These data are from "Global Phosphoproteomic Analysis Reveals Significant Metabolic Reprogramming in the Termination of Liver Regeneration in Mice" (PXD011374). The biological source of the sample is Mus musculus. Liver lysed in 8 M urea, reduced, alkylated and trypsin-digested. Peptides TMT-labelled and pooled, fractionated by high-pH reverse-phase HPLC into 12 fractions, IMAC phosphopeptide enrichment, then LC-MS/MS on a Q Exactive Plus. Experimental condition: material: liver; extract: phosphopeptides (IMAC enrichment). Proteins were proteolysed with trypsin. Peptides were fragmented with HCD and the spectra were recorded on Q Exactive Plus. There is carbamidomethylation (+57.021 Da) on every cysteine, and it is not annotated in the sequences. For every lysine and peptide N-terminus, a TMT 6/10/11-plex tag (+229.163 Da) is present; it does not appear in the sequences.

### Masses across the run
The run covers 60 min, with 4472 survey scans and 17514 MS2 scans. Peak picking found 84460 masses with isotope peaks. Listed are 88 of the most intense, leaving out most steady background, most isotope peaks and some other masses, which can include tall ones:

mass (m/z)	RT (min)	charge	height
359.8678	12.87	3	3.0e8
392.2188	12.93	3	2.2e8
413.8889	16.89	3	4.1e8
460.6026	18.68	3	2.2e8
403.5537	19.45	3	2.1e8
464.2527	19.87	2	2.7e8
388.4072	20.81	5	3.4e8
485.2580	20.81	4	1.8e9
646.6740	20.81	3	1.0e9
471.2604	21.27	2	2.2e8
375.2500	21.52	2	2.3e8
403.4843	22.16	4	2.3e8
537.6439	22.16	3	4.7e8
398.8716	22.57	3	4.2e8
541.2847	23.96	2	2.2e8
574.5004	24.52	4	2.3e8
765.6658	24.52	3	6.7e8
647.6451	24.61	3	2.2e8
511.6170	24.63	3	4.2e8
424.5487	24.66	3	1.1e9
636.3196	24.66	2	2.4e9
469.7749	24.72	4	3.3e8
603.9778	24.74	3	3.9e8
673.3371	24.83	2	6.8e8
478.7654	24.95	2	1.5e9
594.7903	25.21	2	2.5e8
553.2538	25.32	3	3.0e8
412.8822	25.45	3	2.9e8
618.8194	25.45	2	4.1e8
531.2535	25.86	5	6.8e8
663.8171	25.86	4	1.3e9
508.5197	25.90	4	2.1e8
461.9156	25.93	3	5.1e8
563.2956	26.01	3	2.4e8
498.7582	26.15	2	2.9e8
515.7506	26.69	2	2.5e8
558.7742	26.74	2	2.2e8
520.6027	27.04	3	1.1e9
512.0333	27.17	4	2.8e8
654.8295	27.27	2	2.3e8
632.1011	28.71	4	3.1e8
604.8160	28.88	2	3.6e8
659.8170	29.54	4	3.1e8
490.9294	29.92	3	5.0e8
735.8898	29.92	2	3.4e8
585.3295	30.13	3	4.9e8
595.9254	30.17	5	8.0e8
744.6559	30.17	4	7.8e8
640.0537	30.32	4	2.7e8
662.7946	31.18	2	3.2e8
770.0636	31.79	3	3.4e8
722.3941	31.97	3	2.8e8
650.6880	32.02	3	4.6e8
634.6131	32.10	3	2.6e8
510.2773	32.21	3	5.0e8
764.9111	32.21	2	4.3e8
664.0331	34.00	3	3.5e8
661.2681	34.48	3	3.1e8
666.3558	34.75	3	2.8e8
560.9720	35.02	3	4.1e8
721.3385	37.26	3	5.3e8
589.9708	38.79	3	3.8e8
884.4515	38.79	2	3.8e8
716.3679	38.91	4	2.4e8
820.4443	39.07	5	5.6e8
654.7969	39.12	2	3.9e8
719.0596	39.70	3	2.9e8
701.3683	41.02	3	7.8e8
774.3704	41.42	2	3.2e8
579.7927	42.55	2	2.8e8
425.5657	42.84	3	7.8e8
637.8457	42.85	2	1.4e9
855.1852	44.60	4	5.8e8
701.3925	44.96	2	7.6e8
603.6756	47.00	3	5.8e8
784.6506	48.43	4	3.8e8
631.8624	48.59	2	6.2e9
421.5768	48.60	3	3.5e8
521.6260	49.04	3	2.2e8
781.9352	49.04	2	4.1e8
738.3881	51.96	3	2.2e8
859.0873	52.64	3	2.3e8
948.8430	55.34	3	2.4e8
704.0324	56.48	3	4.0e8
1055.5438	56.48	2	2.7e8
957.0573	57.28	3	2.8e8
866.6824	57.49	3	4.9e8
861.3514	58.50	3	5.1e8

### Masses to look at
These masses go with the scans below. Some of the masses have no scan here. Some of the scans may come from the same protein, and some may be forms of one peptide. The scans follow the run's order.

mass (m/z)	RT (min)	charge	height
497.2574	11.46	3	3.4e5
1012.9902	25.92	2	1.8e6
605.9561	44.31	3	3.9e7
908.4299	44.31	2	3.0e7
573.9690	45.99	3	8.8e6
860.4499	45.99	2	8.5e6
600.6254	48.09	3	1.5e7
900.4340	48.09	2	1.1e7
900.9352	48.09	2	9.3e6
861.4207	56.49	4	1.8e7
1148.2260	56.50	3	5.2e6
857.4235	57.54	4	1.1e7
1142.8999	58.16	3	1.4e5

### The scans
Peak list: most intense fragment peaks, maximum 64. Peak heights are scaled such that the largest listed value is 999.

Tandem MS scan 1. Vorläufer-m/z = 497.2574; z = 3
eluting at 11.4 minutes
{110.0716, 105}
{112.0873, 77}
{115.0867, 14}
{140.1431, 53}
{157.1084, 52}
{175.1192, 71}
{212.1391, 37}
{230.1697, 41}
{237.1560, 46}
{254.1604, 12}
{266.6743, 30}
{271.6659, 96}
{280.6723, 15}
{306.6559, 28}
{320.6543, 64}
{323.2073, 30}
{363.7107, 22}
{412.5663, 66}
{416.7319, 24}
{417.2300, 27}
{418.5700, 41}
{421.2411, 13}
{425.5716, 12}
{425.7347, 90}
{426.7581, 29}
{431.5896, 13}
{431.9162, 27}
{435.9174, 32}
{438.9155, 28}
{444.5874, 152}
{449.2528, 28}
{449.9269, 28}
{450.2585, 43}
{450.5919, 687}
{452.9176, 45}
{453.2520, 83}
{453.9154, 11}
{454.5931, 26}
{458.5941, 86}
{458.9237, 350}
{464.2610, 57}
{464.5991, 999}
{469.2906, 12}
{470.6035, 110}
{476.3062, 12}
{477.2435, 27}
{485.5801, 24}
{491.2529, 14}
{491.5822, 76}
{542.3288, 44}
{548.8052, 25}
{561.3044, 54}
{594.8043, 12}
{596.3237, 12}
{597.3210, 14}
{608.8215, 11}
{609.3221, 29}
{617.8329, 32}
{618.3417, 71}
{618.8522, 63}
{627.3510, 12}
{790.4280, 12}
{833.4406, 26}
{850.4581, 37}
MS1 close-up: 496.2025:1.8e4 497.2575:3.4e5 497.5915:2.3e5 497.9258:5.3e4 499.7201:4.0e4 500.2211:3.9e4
Candidate: SRS(+79.97)PSHTRPR (prob. 0.80) / S(+79.97)RSPSHTRPR (prob. 0.05)
Localization is not certain.
What each peak is for the first candidate: [(175.1192, "y(1)"), (850.4581, "y(7)"), (425.7347, "y(7) 2+"), (237.1560, "b(2) 2+"), (320.6543, "b(3) 2+"), (157.1084, "y(1)-H2O"), (254.1604, "y(2)-H2O"), (833.4406, "y(7)-NH3"), (416.7319, "y(7)-H2O 2+"), (542.3288, "b(3)-H3PO4"), (271.6659, "b(3)-H3PO4 2+"), (363.7107, "b(5)-H3PO4 2+"), (464.5991, "precursor-H3PO4 3+"), (491.2529, "precursor-H2O 3+"), (491.5822, "precursor-NH3 3+"), (110.0716, "imm(H)"), (112.0873, "imm(R-NH3)"), (230.1697, "tag ion")]

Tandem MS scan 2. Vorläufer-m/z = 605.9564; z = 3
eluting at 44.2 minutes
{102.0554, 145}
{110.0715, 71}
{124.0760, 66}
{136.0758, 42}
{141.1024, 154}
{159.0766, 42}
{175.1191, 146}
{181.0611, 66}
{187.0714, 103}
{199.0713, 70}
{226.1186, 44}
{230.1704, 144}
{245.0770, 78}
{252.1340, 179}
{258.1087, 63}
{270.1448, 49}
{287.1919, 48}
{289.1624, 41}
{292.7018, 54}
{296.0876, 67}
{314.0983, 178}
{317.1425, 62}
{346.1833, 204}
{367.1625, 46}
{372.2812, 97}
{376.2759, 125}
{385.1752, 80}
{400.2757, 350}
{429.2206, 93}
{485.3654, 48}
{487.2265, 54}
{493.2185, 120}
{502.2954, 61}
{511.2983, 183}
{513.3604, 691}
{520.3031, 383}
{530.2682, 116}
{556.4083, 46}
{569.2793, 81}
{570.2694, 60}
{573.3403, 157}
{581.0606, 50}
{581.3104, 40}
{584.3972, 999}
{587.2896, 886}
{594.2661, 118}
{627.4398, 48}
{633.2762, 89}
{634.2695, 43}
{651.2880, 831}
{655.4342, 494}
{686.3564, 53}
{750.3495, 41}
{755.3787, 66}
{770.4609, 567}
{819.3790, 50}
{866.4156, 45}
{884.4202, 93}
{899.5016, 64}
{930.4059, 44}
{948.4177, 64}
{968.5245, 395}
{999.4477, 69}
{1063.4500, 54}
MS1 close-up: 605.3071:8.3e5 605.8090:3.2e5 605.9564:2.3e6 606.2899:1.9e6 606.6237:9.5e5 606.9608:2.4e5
Candidate: GILAADES(+79.97)VGTM(+15.99)GNR (prob. 0.99)
What each peak is: [(175.1191, "y(1)"), (289.1624, "y(2)"), (346.1833, "y(3)"), (493.2185, "y(4)"), (594.2661, "y(5)"), (651.2880, "y(6)"), (750.3495, "y(7)"), (287.1919, "b(1)"), (400.2757, "b(2)"), (513.3604, "b(3)"), (584.3972, "b(4)"), (655.4342, "b(5)"), (770.4609, "b(6)"), (899.5016, "b(7)"), (429.2206, "y(4)-CH4SO"), (530.2682, "y(5)-CH4SO"), (587.2896, "y(6)-CH4SO"), (633.2762, "y(6)-H2O"), (317.1425, "y(6)-H2O 2+"), (686.3564, "y(7)-CH4SO"), (819.3790, "y(8)-H3PO4"), (948.4177, "y(9)-H3PO4"), (1063.4500, "y(10)-H3PO4"), (968.5245, "b(8)-H3PO4"), (372.2812, "a(2)"), (485.3654, "a(3)"), (627.4398, "a(5)"), (159.0766, "int GT"), (187.0714, "int AD"), (245.0770, "int DE"), (258.1087, "int AAD"), (102.0554, "imm(E)"), (230.1704, "tag ion")]

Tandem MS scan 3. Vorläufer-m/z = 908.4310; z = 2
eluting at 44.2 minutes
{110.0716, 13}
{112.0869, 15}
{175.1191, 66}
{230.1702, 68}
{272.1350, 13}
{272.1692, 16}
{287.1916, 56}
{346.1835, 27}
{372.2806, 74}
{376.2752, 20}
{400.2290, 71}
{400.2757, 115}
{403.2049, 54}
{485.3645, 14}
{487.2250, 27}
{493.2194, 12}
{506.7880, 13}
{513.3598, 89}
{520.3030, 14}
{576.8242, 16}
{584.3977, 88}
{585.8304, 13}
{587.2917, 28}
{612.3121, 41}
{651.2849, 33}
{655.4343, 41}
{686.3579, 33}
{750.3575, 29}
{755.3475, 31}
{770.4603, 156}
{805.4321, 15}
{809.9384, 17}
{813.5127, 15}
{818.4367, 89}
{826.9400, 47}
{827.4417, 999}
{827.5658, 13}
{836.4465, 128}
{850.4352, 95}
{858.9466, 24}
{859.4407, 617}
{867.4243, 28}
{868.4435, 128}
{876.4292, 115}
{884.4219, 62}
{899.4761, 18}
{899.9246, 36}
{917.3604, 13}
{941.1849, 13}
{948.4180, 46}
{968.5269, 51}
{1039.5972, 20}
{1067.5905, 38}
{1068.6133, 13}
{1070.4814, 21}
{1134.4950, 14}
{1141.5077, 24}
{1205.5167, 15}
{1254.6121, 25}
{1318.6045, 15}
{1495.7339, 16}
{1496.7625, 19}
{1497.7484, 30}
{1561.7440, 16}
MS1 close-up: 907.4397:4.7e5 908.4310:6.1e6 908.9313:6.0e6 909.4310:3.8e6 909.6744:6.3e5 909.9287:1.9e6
Same neutral mass as scan 2, at another charge and at about the same time. Shared peaks include that scan's b(4), b(5), b(6), y(1), y(3), y(4), y(6) and y(7).
Candidate: GILAADES(+79.97)VGTM(+15.99)GNR (prob. 0.99)
What each peak is: [(175.1191, "y(1)"), (346.1835, "y(3)"), (493.2194, "y(4)"), (651.2849, "y(6)"), (750.3575, "y(7)"), (917.3604, "y(8)"), (287.1916, "b(1)"), (400.2757, "b(2)"), (513.3598, "b(3)"), (584.3977, "b(4)"), (655.4343, "b(5)"), (770.4603, "b(6)"), (272.1350, "y(2)-NH3"), (587.2917, "y(6)-CH4SO"), (686.3579, "y(7)-CH4SO"), (948.4180, "y(9)-H3PO4"), (1134.4950, "y(11)-H3PO4"), (1205.5167, "y(12)-H3PO4"), (1318.6045, "y(13)-H3PO4"), (968.5269, "b(8)-H3PO4"), (1067.5905, "b(9)-H3PO4"), (372.2806, "a(2)"), (485.3645, "a(3)"), (859.4407, "precursor-H3PO4 2+"), (876.4292, "precursor-CH4SO 2+"), (899.9246, "precursor-NH3 2+"), (112.0869, "imm(R-NH3)"), (230.1702, "tag ion")]

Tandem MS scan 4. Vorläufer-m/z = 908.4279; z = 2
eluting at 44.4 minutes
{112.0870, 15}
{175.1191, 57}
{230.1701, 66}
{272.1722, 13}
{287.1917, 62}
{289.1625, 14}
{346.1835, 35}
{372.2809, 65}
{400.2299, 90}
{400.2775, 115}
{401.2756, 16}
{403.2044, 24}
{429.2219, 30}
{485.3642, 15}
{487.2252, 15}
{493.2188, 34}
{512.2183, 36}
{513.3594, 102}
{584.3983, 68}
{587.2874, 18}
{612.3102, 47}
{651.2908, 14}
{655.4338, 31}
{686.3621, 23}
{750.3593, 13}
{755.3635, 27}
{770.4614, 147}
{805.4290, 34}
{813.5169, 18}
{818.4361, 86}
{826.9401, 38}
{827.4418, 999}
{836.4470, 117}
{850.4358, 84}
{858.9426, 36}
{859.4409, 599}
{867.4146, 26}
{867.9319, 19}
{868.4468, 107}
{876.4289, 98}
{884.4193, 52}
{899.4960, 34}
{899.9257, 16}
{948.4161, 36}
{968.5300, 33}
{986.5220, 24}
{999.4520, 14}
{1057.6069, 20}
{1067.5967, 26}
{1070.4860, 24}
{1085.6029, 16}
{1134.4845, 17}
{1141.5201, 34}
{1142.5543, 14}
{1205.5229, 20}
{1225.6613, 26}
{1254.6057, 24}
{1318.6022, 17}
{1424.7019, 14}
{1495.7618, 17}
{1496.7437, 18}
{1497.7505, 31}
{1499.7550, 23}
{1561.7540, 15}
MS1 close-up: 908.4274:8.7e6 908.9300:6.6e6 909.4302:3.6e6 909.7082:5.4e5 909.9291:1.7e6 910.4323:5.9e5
Same neutral mass as scan 2, in a different charge state and at about the same time. Recurring here: scan 2's b(6), b(7), y(1), y(2), y(3), y(4), y(6) and y(7).
Candidate: GILAADES(+79.97)VGTM(+15.99)GNR (prob. 0.95)
What each peak is: [(175.1191, "y(1)"), (289.1625, "y(2)"), (346.1835, "y(3)"), (493.2188, "y(4)"), (651.2908, "y(6)"), (750.3593, "y(7)"), (287.1917, "b(1)"), (400.2775, "b(2)"), (513.3594, "b(3)"), (584.3983, "b(4)"), (655.4338, "b(5)"), (770.4614, "b(6)"), (899.4960, "b(7)"), (429.2219, "y(4)-CH4SO"), (587.2874, "y(6)-CH4SO"), (686.3621, "y(7)-CH4SO"), (948.4161, "y(9)-H3PO4"), (1134.4845, "y(11)-H3PO4"), (1205.5229, "y(12)-H3PO4"), (1318.6022, "y(13)-H3PO4"), (968.5300, "b(8)-H3PO4"), (1067.5967, "b(9)-H3PO4"), (1225.6613, "b(11)-H3PO4"), (372.2809, "a(2)"), (485.3642, "a(3)"), (859.4409, "precursor-H3PO4 2+"), (876.4289, "precursor-CH4SO 2+"), (112.0870, "imm(R-NH3)"), (230.1701, "tag ion")]

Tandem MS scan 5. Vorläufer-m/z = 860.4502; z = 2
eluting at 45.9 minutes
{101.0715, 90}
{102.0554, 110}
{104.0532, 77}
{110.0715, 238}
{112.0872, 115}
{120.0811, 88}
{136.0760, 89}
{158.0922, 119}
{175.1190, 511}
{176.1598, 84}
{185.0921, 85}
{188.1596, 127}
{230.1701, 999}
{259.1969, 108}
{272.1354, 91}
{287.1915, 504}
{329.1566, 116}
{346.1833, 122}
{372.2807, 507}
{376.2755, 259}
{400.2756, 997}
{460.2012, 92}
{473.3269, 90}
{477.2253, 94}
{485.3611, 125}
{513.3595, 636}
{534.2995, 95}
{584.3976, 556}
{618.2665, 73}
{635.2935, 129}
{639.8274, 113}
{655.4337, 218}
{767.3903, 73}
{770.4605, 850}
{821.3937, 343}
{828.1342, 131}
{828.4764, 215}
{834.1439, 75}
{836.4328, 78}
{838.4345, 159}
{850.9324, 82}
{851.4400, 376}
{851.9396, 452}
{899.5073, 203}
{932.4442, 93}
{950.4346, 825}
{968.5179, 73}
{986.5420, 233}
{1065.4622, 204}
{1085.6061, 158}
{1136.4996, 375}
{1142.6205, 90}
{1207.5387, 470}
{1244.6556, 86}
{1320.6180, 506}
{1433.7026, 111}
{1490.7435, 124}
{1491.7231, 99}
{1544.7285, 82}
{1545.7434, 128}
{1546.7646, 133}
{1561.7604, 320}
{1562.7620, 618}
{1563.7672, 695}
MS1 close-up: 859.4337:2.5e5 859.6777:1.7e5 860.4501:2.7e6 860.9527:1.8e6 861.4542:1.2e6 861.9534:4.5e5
Against scan 4, the neutral mass is about 95.96 Da lighter. Recurring here: scan 4's b(2), b(3), b(4), b(5), b(6), b(7), y(1) and y(3).
Candidate: GILAADESVGTMGNR (prob. 0.99)
What each peak is: [(175.1190, "y(1)"), (346.1833, "y(3)"), (477.2253, "y(4)"), (635.2935, "y(6)"), (821.3937, "y(8)"), (950.4346, "y(9)"), (1065.4622, "y(10)"), (1136.4996, "y(11)"), (1207.5387, "y(12)"), (1320.6180, "y(13)"), (1433.7026, "y(14)"), (287.1915, "b(1)"), (400.2756, "b(2)"), (513.3595, "b(3)"), (584.3976, "b(4)"), (655.4337, "b(5)"), (770.4605, "b(6)"), (899.5073, "b(7)"), (986.5420, "b(8)"), (1085.6061, "b(9)"), (1142.6205, "b(10)"), (158.0922, "y(1)-NH3"), (272.1354, "y(2)-NH3"), (329.1566, "y(3)-NH3"), (460.2012, "y(4)-NH3"), (618.2665, "y(6)-NH3"), (968.5179, "b(8)-H2O"), (259.1969, "a(1)"), (372.2807, "a(2)"), (485.3611, "a(3)"), (851.4400, "precursor-H2O 2+"), (851.9396, "precursor-NH3 2+"), (102.0554, "imm(E)"), (104.0532, "imm(M)"), (112.0872, "imm(R-NH3)"), (230.1701, "tag ion")]

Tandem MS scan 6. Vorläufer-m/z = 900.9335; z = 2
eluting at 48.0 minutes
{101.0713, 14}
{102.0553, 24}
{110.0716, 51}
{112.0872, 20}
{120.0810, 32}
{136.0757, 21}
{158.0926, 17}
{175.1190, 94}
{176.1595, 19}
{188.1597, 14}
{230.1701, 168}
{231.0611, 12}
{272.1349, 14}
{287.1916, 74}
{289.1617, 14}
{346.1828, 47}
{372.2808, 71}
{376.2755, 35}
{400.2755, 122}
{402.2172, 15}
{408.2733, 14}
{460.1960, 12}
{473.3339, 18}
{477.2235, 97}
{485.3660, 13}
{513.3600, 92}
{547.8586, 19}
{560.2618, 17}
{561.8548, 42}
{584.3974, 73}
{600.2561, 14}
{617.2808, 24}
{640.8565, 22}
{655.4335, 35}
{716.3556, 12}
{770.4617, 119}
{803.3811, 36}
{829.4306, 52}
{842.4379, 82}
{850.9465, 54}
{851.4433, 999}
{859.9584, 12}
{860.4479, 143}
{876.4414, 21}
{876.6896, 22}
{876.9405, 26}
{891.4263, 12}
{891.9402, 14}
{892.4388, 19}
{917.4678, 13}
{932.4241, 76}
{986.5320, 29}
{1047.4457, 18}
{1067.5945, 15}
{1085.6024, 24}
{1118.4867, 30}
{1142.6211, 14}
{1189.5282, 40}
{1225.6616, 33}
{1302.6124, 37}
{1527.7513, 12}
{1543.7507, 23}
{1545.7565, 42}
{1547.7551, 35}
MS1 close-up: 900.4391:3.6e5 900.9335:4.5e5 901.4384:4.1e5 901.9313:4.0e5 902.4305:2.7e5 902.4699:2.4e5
Candidate: GILAADESVGT(+79.97)MGNR at M+1 (prob. 0.99)
What each peak is: [(175.1190, "y(1)"), (289.1617, "y(2)"), (346.1828, "y(3)"), (477.2235, "y(4)"), (287.1916, "b(1)"), (400.2755, "b(2)"), (513.3600, "b(3)"), (584.3974, "b(4)"), (655.4335, "b(5)"), (770.4617, "b(6)"), (986.5320, "b(8)"), (1085.6024, "b(9)"), (1142.6211, "b(10)"), (158.0926, "y(1)-NH3"), (272.1349, "y(2)-NH3"), (460.1960, "y(4)-NH3"), (560.2618, "y(5)-H3PO4"), (617.2808, "y(6)-H3PO4"), (716.3556, "y(7)-H3PO4"), (803.3811, "y(8)-H3PO4"), (932.4241, "y(9)-H3PO4"), (1047.4457, "y(10)-H3PO4"), (1118.4867, "y(11)-H3PO4"), (1189.5282, "y(12)-H3PO4"), (1302.6124, "y(13)-H3PO4"), (1067.5945, "b(9)-H2O"), (1225.6616, "b(11)-H3PO4"), (372.2808, "a(2)"), (485.3660, "a(3)"), (851.4433, "precursor-H3PO4 2+"), (891.4263, "precursor-H2O 2+"), (102.0553, "imm(E)"), (112.0872, "imm(R-NH3)"), (230.1701, "tag ion")]

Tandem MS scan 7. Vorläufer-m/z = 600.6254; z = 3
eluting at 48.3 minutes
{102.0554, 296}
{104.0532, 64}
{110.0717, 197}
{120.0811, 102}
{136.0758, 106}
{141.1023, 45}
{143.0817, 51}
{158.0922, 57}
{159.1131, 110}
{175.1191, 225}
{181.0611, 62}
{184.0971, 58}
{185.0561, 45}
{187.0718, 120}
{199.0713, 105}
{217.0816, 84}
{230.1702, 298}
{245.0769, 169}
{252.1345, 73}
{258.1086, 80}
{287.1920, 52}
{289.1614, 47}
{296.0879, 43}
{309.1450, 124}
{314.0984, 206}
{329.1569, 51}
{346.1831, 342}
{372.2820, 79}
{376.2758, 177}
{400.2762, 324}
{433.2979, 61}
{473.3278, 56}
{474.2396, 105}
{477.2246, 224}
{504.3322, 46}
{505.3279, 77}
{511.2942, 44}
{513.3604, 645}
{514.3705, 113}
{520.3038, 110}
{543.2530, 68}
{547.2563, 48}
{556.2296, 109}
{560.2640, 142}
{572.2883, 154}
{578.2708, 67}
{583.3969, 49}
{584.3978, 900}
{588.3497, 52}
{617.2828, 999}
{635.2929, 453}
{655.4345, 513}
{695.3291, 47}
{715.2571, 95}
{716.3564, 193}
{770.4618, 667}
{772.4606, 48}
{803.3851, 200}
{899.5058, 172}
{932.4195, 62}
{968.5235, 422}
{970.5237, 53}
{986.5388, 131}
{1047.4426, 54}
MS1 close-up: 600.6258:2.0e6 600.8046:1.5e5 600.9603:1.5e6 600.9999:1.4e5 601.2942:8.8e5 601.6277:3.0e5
Compared with scan 4, this peptide measures about 15.99 Da lighter. Recurring here: that scan's b(3), b(4), b(5), b(6), b(7), y(1), y(2) and y(3). Moved by the same mass: that scan's y(4) to 477.2246.
Candidate: GILAADESVGT(+79.97)MGNR (prob. 0.98)
What each peak is: [(175.1191, "y(1)"), (289.1614, "y(2)"), (346.1831, "y(3)"), (477.2246, "y(4)"), (715.2571, "y(6)"), (287.1920, "b(1)"), (400.2762, "b(2)"), (513.3604, "b(3)"), (584.3978, "b(4)"), (655.4345, "b(5)"), (770.4618, "b(6)"), (899.5058, "b(7)"), (986.5388, "b(8)"), (158.0922, "y(1)-NH3"), (329.1569, "y(3)-NH3"), (560.2640, "y(5)-H3PO4"), (617.2828, "y(6)-H3PO4"), (309.1450, "y(6)-H3PO4 2+"), (716.3564, "y(7)-H3PO4"), (803.3851, "y(8)-H3PO4"), (932.4195, "y(9)-H3PO4"), (968.5235, "b(8)-H2O"), (372.2820, "a(2)"), (143.0817, "int AA"), (187.0718, "int AD"), (199.0713, "int ES-H2O"), (217.0816, "int ES"), (245.0769, "int DE"), (258.1086, "int AAD"), (102.0554, "imm(E)"), (104.0532, "imm(M)"), (230.1702, "tag ion")]

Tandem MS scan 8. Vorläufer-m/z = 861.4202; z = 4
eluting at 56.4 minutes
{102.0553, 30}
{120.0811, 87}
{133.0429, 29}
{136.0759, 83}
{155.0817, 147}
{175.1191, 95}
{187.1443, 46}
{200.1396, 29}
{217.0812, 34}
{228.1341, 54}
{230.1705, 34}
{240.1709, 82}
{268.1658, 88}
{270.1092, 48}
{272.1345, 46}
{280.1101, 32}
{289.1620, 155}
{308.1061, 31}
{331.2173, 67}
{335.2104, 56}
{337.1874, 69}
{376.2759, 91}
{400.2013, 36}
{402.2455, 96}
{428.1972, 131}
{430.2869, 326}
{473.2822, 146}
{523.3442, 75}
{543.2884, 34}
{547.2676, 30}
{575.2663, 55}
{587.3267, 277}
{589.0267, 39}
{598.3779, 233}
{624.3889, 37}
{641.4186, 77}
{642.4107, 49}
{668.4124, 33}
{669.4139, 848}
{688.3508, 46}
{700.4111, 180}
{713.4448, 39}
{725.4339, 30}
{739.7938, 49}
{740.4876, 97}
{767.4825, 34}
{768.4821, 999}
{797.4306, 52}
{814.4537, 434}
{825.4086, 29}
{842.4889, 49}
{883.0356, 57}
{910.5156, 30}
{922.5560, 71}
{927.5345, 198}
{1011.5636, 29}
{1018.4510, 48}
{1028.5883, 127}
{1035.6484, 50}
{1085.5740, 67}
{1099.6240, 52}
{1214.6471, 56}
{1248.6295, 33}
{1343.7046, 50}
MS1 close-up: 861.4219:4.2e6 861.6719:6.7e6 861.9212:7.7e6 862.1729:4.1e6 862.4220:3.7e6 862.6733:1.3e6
Candidate: TVPAAVPGICFLS(+79.97)GGM(+15.99)SEEDATLNLNAINR (prob. 0.50) / TVPAAVPGICFLSGGM(+15.99)S(+79.97)EEDATLNLNAINR (prob. 0.45)
Localization is not certain.
What each peak is for the first candidate: [(175.1191, "y(1)"), (289.1620, "y(2)"), (402.2455, "y(3)"), (473.2822, "y(4)"), (587.3267, "y(5)"), (700.4111, "y(6)"), (814.4537, "y(7)"), (927.5345, "y(8)"), (1028.5883, "y(9)"), (1099.6240, "y(10)"), (1214.6471, "y(11)"), (1343.7046, "y(12)"), (331.2173, "b(1)"), (430.2869, "b(2)"), (598.3779, "b(4)"), (669.4139, "b(5)"), (768.4821, "b(6)"), (922.5560, "b(8)"), (1035.6484, "b(9)"), (272.1345, "y(2)-NH3"), (797.4306, "y(7)-NH3"), (910.5156, "y(8)-NH3"), (1011.5636, "y(9)-NH3"), (641.4186, "a(5)"), (740.4876, "a(6)"), (155.0817, "int PG"), (200.1396, "int LN-CO"), (217.0812, "int SE"), (228.1341, "int LN"), (268.1658, "int VPA"), (280.1101, "int CF-CO"), (308.1061, "int CF"), (428.1972, "int PGIC"), (575.2663, "int PGICF"), (688.3508, "int PGICFL"), (102.0553, "imm(E)"), (120.0811, "imm(F)"), (133.0429, "imm(C(cam))"), (230.1705, "tag ion")]

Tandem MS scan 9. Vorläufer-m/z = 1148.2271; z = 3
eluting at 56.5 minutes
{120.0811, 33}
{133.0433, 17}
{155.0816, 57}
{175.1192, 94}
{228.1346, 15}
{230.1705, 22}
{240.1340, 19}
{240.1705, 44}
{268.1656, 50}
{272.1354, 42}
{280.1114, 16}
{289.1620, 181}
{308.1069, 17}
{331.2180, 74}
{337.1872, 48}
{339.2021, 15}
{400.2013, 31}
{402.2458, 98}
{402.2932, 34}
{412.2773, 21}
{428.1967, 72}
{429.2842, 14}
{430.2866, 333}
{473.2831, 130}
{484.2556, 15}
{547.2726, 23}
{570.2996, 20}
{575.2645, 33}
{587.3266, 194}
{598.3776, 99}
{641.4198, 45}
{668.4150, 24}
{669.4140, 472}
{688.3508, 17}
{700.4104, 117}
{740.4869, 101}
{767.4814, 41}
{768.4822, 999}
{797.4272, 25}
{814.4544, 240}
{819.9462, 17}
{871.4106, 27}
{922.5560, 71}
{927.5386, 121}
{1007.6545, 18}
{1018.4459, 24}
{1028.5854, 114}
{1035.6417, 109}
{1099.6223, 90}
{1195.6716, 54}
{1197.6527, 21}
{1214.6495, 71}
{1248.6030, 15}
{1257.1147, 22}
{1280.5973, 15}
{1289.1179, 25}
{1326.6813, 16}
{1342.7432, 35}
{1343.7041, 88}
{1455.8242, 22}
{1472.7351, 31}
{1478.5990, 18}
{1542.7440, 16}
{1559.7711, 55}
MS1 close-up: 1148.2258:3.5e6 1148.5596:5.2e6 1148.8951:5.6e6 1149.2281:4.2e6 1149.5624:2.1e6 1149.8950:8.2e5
Candidate: TVPAAVPGICFLS(+79.97)GGM(+15.99)SEEDATLNLNAINR (prob. 0.99)
What each peak is: [(175.1192, "y(1)"), (289.1620, "y(2)"), (402.2458, "y(3)"), (473.2831, "y(4)"), (587.3266, "y(5)"), (700.4104, "y(6)"), (814.4544, "y(7)"), (927.5386, "y(8)"), (1028.5854, "y(9)"), (1099.6223, "y(10)"), (1214.6495, "y(11)"), (1343.7041, "y(12)"), (1472.7351, "y(13)"), (1559.7711, "y(14)"), (331.2180, "b(1)"), (430.2866, "b(2)"), (598.3776, "b(4)"), (669.4140, "b(5)"), (768.4822, "b(6)"), (922.5560, "b(8)"), (1035.6417, "b(9)"), (1195.6716, "b(10)"), (1342.7432, "b(11)"), (1455.8242, "b(12)"), (272.1354, "y(2)-NH3"), (570.2996, "y(5)-NH3"), (797.4272, "y(7)-NH3"), (1542.7440, "y(14)-NH3"), (1289.1179, "y(24)-H3PO4 2+"), (412.2773, "b(2)-H2O"), (402.2932, "a(2)"), (641.4198, "a(5)"), (740.4869, "a(6)"), (155.0816, "int PG"), (228.1346, "int LN"), (240.1340, "int PAA"), (268.1656, "int VPA"), (280.1114, "int CF-CO"), (308.1069, "int CF"), (339.2021, "int VPAA"), (428.1967, "int PGIC"), (575.2645, "int PGICF"), (688.3508, "int PGICFL"), (120.0811, "imm(F)"), (133.0433, "imm(C(cam))"), (230.1705, "tag ion")]

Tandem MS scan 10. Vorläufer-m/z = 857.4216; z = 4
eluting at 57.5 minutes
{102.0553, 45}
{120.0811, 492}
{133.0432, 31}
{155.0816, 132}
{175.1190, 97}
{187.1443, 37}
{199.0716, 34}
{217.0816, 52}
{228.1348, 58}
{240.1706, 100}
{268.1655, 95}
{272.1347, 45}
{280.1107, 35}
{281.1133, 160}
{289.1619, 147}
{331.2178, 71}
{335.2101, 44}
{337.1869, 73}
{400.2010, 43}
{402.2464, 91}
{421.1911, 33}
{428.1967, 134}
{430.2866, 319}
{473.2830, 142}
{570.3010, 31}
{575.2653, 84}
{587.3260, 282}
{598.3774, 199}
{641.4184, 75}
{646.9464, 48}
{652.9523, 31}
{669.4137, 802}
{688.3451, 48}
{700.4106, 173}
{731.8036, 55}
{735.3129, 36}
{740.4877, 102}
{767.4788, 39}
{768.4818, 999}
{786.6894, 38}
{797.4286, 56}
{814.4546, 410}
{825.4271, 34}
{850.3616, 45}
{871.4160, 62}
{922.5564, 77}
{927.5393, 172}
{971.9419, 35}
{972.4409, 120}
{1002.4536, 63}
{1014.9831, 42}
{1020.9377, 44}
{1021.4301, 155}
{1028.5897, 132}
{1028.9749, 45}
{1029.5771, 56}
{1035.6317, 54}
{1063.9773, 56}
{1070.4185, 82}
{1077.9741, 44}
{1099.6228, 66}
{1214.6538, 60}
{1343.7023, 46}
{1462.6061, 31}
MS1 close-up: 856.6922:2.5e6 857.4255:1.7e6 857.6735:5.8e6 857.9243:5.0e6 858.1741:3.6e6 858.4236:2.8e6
Candidate: TVPAAVPGICFLS(+79.97)GGMSEEDATLNLNAINR (prob. 0.50) / TVPAAVPGICFLSGGMS(+79.97)EEDATLNLNAINR (prob. 0.50)
Localization is not certain.
What each peak is for the first candidate: [(175.1190, "y(1)"), (289.1619, "y(2)"), (402.2464, "y(3)"), (473.2830, "y(4)"), (587.3260, "y(5)"), (700.4106, "y(6)"), (814.4546, "y(7)"), (927.5393, "y(8)"), (1028.5897, "y(9)"), (1099.6228, "y(10)"), (1214.6538, "y(11)"), (1343.7023, "y(12)"), (331.2178, "b(1)"), (430.2866, "b(2)"), (598.3774, "b(4)"), (669.4137, "b(5)"), (768.4818, "b(6)"), (922.5564, "b(8)"), (1035.6317, "b(9)"), (272.1347, "y(2)-NH3"), (570.3010, "y(5)-NH3"), (797.4286, "y(7)-NH3"), (641.4184, "a(5)"), (740.4877, "a(6)"), (155.0816, "int PG"), (199.0716, "int SE-H2O"), (217.0816, "int SE"), (228.1348, "int LN"), (268.1655, "int VPA"), (421.1911, "int ICF"), (428.1967, "int PGIC"), (575.2653, "int PGICF"), (688.3451, "int PGICFL"), (102.0553, "imm(E)"), (120.0811, "imm(F)"), (133.0432, "imm(C(cam))")]

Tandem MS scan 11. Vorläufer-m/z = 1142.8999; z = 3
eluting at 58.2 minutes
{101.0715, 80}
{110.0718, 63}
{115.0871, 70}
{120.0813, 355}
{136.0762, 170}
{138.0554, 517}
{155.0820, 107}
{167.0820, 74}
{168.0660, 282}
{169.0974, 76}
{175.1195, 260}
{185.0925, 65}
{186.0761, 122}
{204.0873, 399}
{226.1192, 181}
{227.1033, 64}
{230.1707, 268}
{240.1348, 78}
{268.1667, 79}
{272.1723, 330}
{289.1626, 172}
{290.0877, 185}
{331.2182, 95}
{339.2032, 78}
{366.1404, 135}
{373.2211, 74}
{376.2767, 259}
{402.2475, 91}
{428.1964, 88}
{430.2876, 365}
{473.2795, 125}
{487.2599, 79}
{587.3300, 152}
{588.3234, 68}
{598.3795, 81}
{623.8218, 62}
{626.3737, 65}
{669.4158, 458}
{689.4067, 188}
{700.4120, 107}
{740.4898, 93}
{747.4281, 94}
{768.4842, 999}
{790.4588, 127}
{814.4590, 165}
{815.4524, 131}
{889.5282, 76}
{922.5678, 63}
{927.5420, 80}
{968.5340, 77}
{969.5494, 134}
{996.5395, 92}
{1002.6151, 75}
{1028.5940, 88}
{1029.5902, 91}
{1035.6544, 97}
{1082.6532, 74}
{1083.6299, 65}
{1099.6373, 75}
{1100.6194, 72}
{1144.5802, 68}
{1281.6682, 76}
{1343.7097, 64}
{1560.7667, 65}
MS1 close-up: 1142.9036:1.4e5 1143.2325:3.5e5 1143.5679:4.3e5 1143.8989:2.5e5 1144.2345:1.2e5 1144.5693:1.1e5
Relative to scan 9, this peptide measures about 15.98 Da lighter. Recurring here: that scan's y(4), y(5), y(6), y(7), y(8), y(9), y(10) and y(12).
Candidate: TVPAAVPGICFLS(+79.97)GGMSEEDATLNLNAINR (prob. 0.50) / TVPAAVPGICFLSGGMS(+79.97)EEDATLNLNAINR (prob. 0.40)
Localization is not certain.
What each peak is for the first candidate: [(175.1195, "y(1)"), (289.1626, "y(2)"), (402.2475, "y(3)"), (473.2795, "y(4)"), (587.3300, "y(5)"), (700.4120, "y(6)"), (814.4590, "y(7)"), (927.5420, "y(8)"), (1028.5940, "y(9)"), (1099.6373, "y(10)"), (1343.7097, "y(12)"), (331.2182, "b(1)"), (430.2876, "b(2)"), (598.3795, "b(4)"), (669.4158, "b(5)"), (768.4842, "b(6)"), (922.5678, "b(8)"), (1035.6544, "b(9)"), (740.4898, "a(6)"), (155.0820, "int PG"), (169.0974, "int PA"), (240.1348, "int PAA"), (268.1667, "int VPA"), (339.2032, "int VPAA"), (428.1964, "int PGIC"), (120.0813, "imm(F)"), (230.1707, "tag ion"), (1029.5902, "y(9) iso1")]

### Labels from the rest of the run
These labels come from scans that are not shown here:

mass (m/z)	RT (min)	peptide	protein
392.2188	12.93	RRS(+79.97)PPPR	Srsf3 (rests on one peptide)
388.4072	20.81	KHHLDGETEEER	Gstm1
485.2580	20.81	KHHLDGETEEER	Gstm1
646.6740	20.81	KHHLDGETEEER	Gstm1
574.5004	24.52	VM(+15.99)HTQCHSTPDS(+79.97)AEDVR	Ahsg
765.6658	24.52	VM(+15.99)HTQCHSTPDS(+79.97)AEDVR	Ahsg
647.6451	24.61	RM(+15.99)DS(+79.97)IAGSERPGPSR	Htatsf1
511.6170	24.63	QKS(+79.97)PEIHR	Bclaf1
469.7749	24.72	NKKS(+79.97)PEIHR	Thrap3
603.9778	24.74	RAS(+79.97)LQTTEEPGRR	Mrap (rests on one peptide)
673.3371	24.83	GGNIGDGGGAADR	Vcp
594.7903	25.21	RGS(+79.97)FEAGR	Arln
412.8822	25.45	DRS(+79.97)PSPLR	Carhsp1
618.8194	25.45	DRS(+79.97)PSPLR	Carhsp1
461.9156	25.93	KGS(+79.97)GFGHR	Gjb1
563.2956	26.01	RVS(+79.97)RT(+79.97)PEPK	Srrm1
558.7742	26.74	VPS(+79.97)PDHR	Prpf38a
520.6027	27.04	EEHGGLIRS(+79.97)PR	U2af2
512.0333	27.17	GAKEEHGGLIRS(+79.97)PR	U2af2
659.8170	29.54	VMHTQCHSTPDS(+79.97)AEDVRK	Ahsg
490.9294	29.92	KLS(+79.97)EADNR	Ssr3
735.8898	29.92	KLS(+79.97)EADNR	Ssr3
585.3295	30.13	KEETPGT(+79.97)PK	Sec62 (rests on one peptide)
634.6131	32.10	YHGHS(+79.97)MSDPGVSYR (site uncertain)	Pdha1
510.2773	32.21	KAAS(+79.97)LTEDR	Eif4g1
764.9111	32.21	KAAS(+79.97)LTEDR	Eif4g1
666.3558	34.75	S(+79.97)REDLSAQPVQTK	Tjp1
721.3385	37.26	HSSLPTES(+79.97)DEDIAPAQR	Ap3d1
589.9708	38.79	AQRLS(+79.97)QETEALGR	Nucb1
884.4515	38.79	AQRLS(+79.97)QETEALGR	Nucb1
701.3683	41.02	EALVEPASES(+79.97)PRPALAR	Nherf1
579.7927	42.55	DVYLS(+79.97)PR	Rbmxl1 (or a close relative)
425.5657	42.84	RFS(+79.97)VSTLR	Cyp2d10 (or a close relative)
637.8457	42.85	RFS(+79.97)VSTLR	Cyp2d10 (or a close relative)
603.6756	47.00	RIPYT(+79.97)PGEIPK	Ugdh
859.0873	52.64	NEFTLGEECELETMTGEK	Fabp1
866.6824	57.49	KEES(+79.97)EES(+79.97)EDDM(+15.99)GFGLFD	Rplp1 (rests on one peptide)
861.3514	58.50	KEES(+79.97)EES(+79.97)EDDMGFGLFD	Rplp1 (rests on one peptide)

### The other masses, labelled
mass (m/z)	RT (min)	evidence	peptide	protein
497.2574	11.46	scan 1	SRS(+79.97)PSHTRPR (site uncertain)	Srrm1
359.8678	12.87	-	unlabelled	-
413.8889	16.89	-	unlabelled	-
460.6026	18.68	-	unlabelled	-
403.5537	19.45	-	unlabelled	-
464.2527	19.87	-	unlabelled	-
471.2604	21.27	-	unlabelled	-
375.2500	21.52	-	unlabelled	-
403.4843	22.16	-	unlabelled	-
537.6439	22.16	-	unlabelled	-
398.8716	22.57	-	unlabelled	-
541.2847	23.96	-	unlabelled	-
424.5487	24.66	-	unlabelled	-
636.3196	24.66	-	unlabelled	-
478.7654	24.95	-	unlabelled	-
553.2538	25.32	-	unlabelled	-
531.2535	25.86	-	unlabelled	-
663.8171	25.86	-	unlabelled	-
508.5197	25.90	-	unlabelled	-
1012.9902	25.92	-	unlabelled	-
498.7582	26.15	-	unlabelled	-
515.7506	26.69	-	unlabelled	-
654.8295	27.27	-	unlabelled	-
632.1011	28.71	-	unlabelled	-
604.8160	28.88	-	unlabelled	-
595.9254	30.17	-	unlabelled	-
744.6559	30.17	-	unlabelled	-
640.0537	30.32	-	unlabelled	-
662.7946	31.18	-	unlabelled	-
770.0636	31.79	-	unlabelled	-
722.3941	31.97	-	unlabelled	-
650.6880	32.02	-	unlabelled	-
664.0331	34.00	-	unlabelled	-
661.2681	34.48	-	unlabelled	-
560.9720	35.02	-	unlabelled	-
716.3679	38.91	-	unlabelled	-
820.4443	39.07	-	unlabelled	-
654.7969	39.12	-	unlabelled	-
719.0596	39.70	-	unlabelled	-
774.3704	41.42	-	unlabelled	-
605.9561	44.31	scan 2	GILAADES(+79.97)VGTM(+15.99)GNR	Aldob
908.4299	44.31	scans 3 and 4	GILAADES(+79.97)VGTM(+15.99)GNR	Aldob
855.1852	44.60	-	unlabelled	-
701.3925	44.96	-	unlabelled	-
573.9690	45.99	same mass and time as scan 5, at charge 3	GILAADESVGTMGNR	Aldob
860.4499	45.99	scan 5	GILAADESVGTMGNR	Aldob
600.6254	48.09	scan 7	GILAADESVGT(+79.97)MGNR	Aldob
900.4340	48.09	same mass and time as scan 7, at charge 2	GILAADESVGT(+79.97)MGNR	Aldob
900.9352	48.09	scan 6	GILAADESVGT(+79.97)MGNR at M+1	Aldob
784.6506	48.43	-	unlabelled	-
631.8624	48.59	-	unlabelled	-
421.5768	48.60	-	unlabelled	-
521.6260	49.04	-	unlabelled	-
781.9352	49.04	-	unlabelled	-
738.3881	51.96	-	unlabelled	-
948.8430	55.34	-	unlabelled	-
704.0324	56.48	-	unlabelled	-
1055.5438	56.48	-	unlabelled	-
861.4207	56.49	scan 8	TVPAAVPGICFLS(+79.97)GGM(+15.99)SEEDATLNLNAINR (site uncertain)	Aldob
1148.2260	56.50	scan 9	TVPAAVPGICFLS(+79.97)GGM(+15.99)SEEDATLNLNAINR	Aldob
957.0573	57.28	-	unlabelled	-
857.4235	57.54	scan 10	TVPAAVPGICFLS(+79.97)GGMSEEDATLNLNAINR (site uncertain)	Aldob
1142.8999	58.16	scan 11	TVPAAVPGICFLS(+79.97)GGMSEEDATLNLNAINR (site uncertain)	Aldob

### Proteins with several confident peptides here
- Scans 2, 3, 4, 5, 6, 7, 8, 9, 10 and 11: 2 peptides of Fructose-bisphosphate aldolase B (Aldob, Q91Y97). These scans cover residues 29-43 and 260-289 of its 364 residues.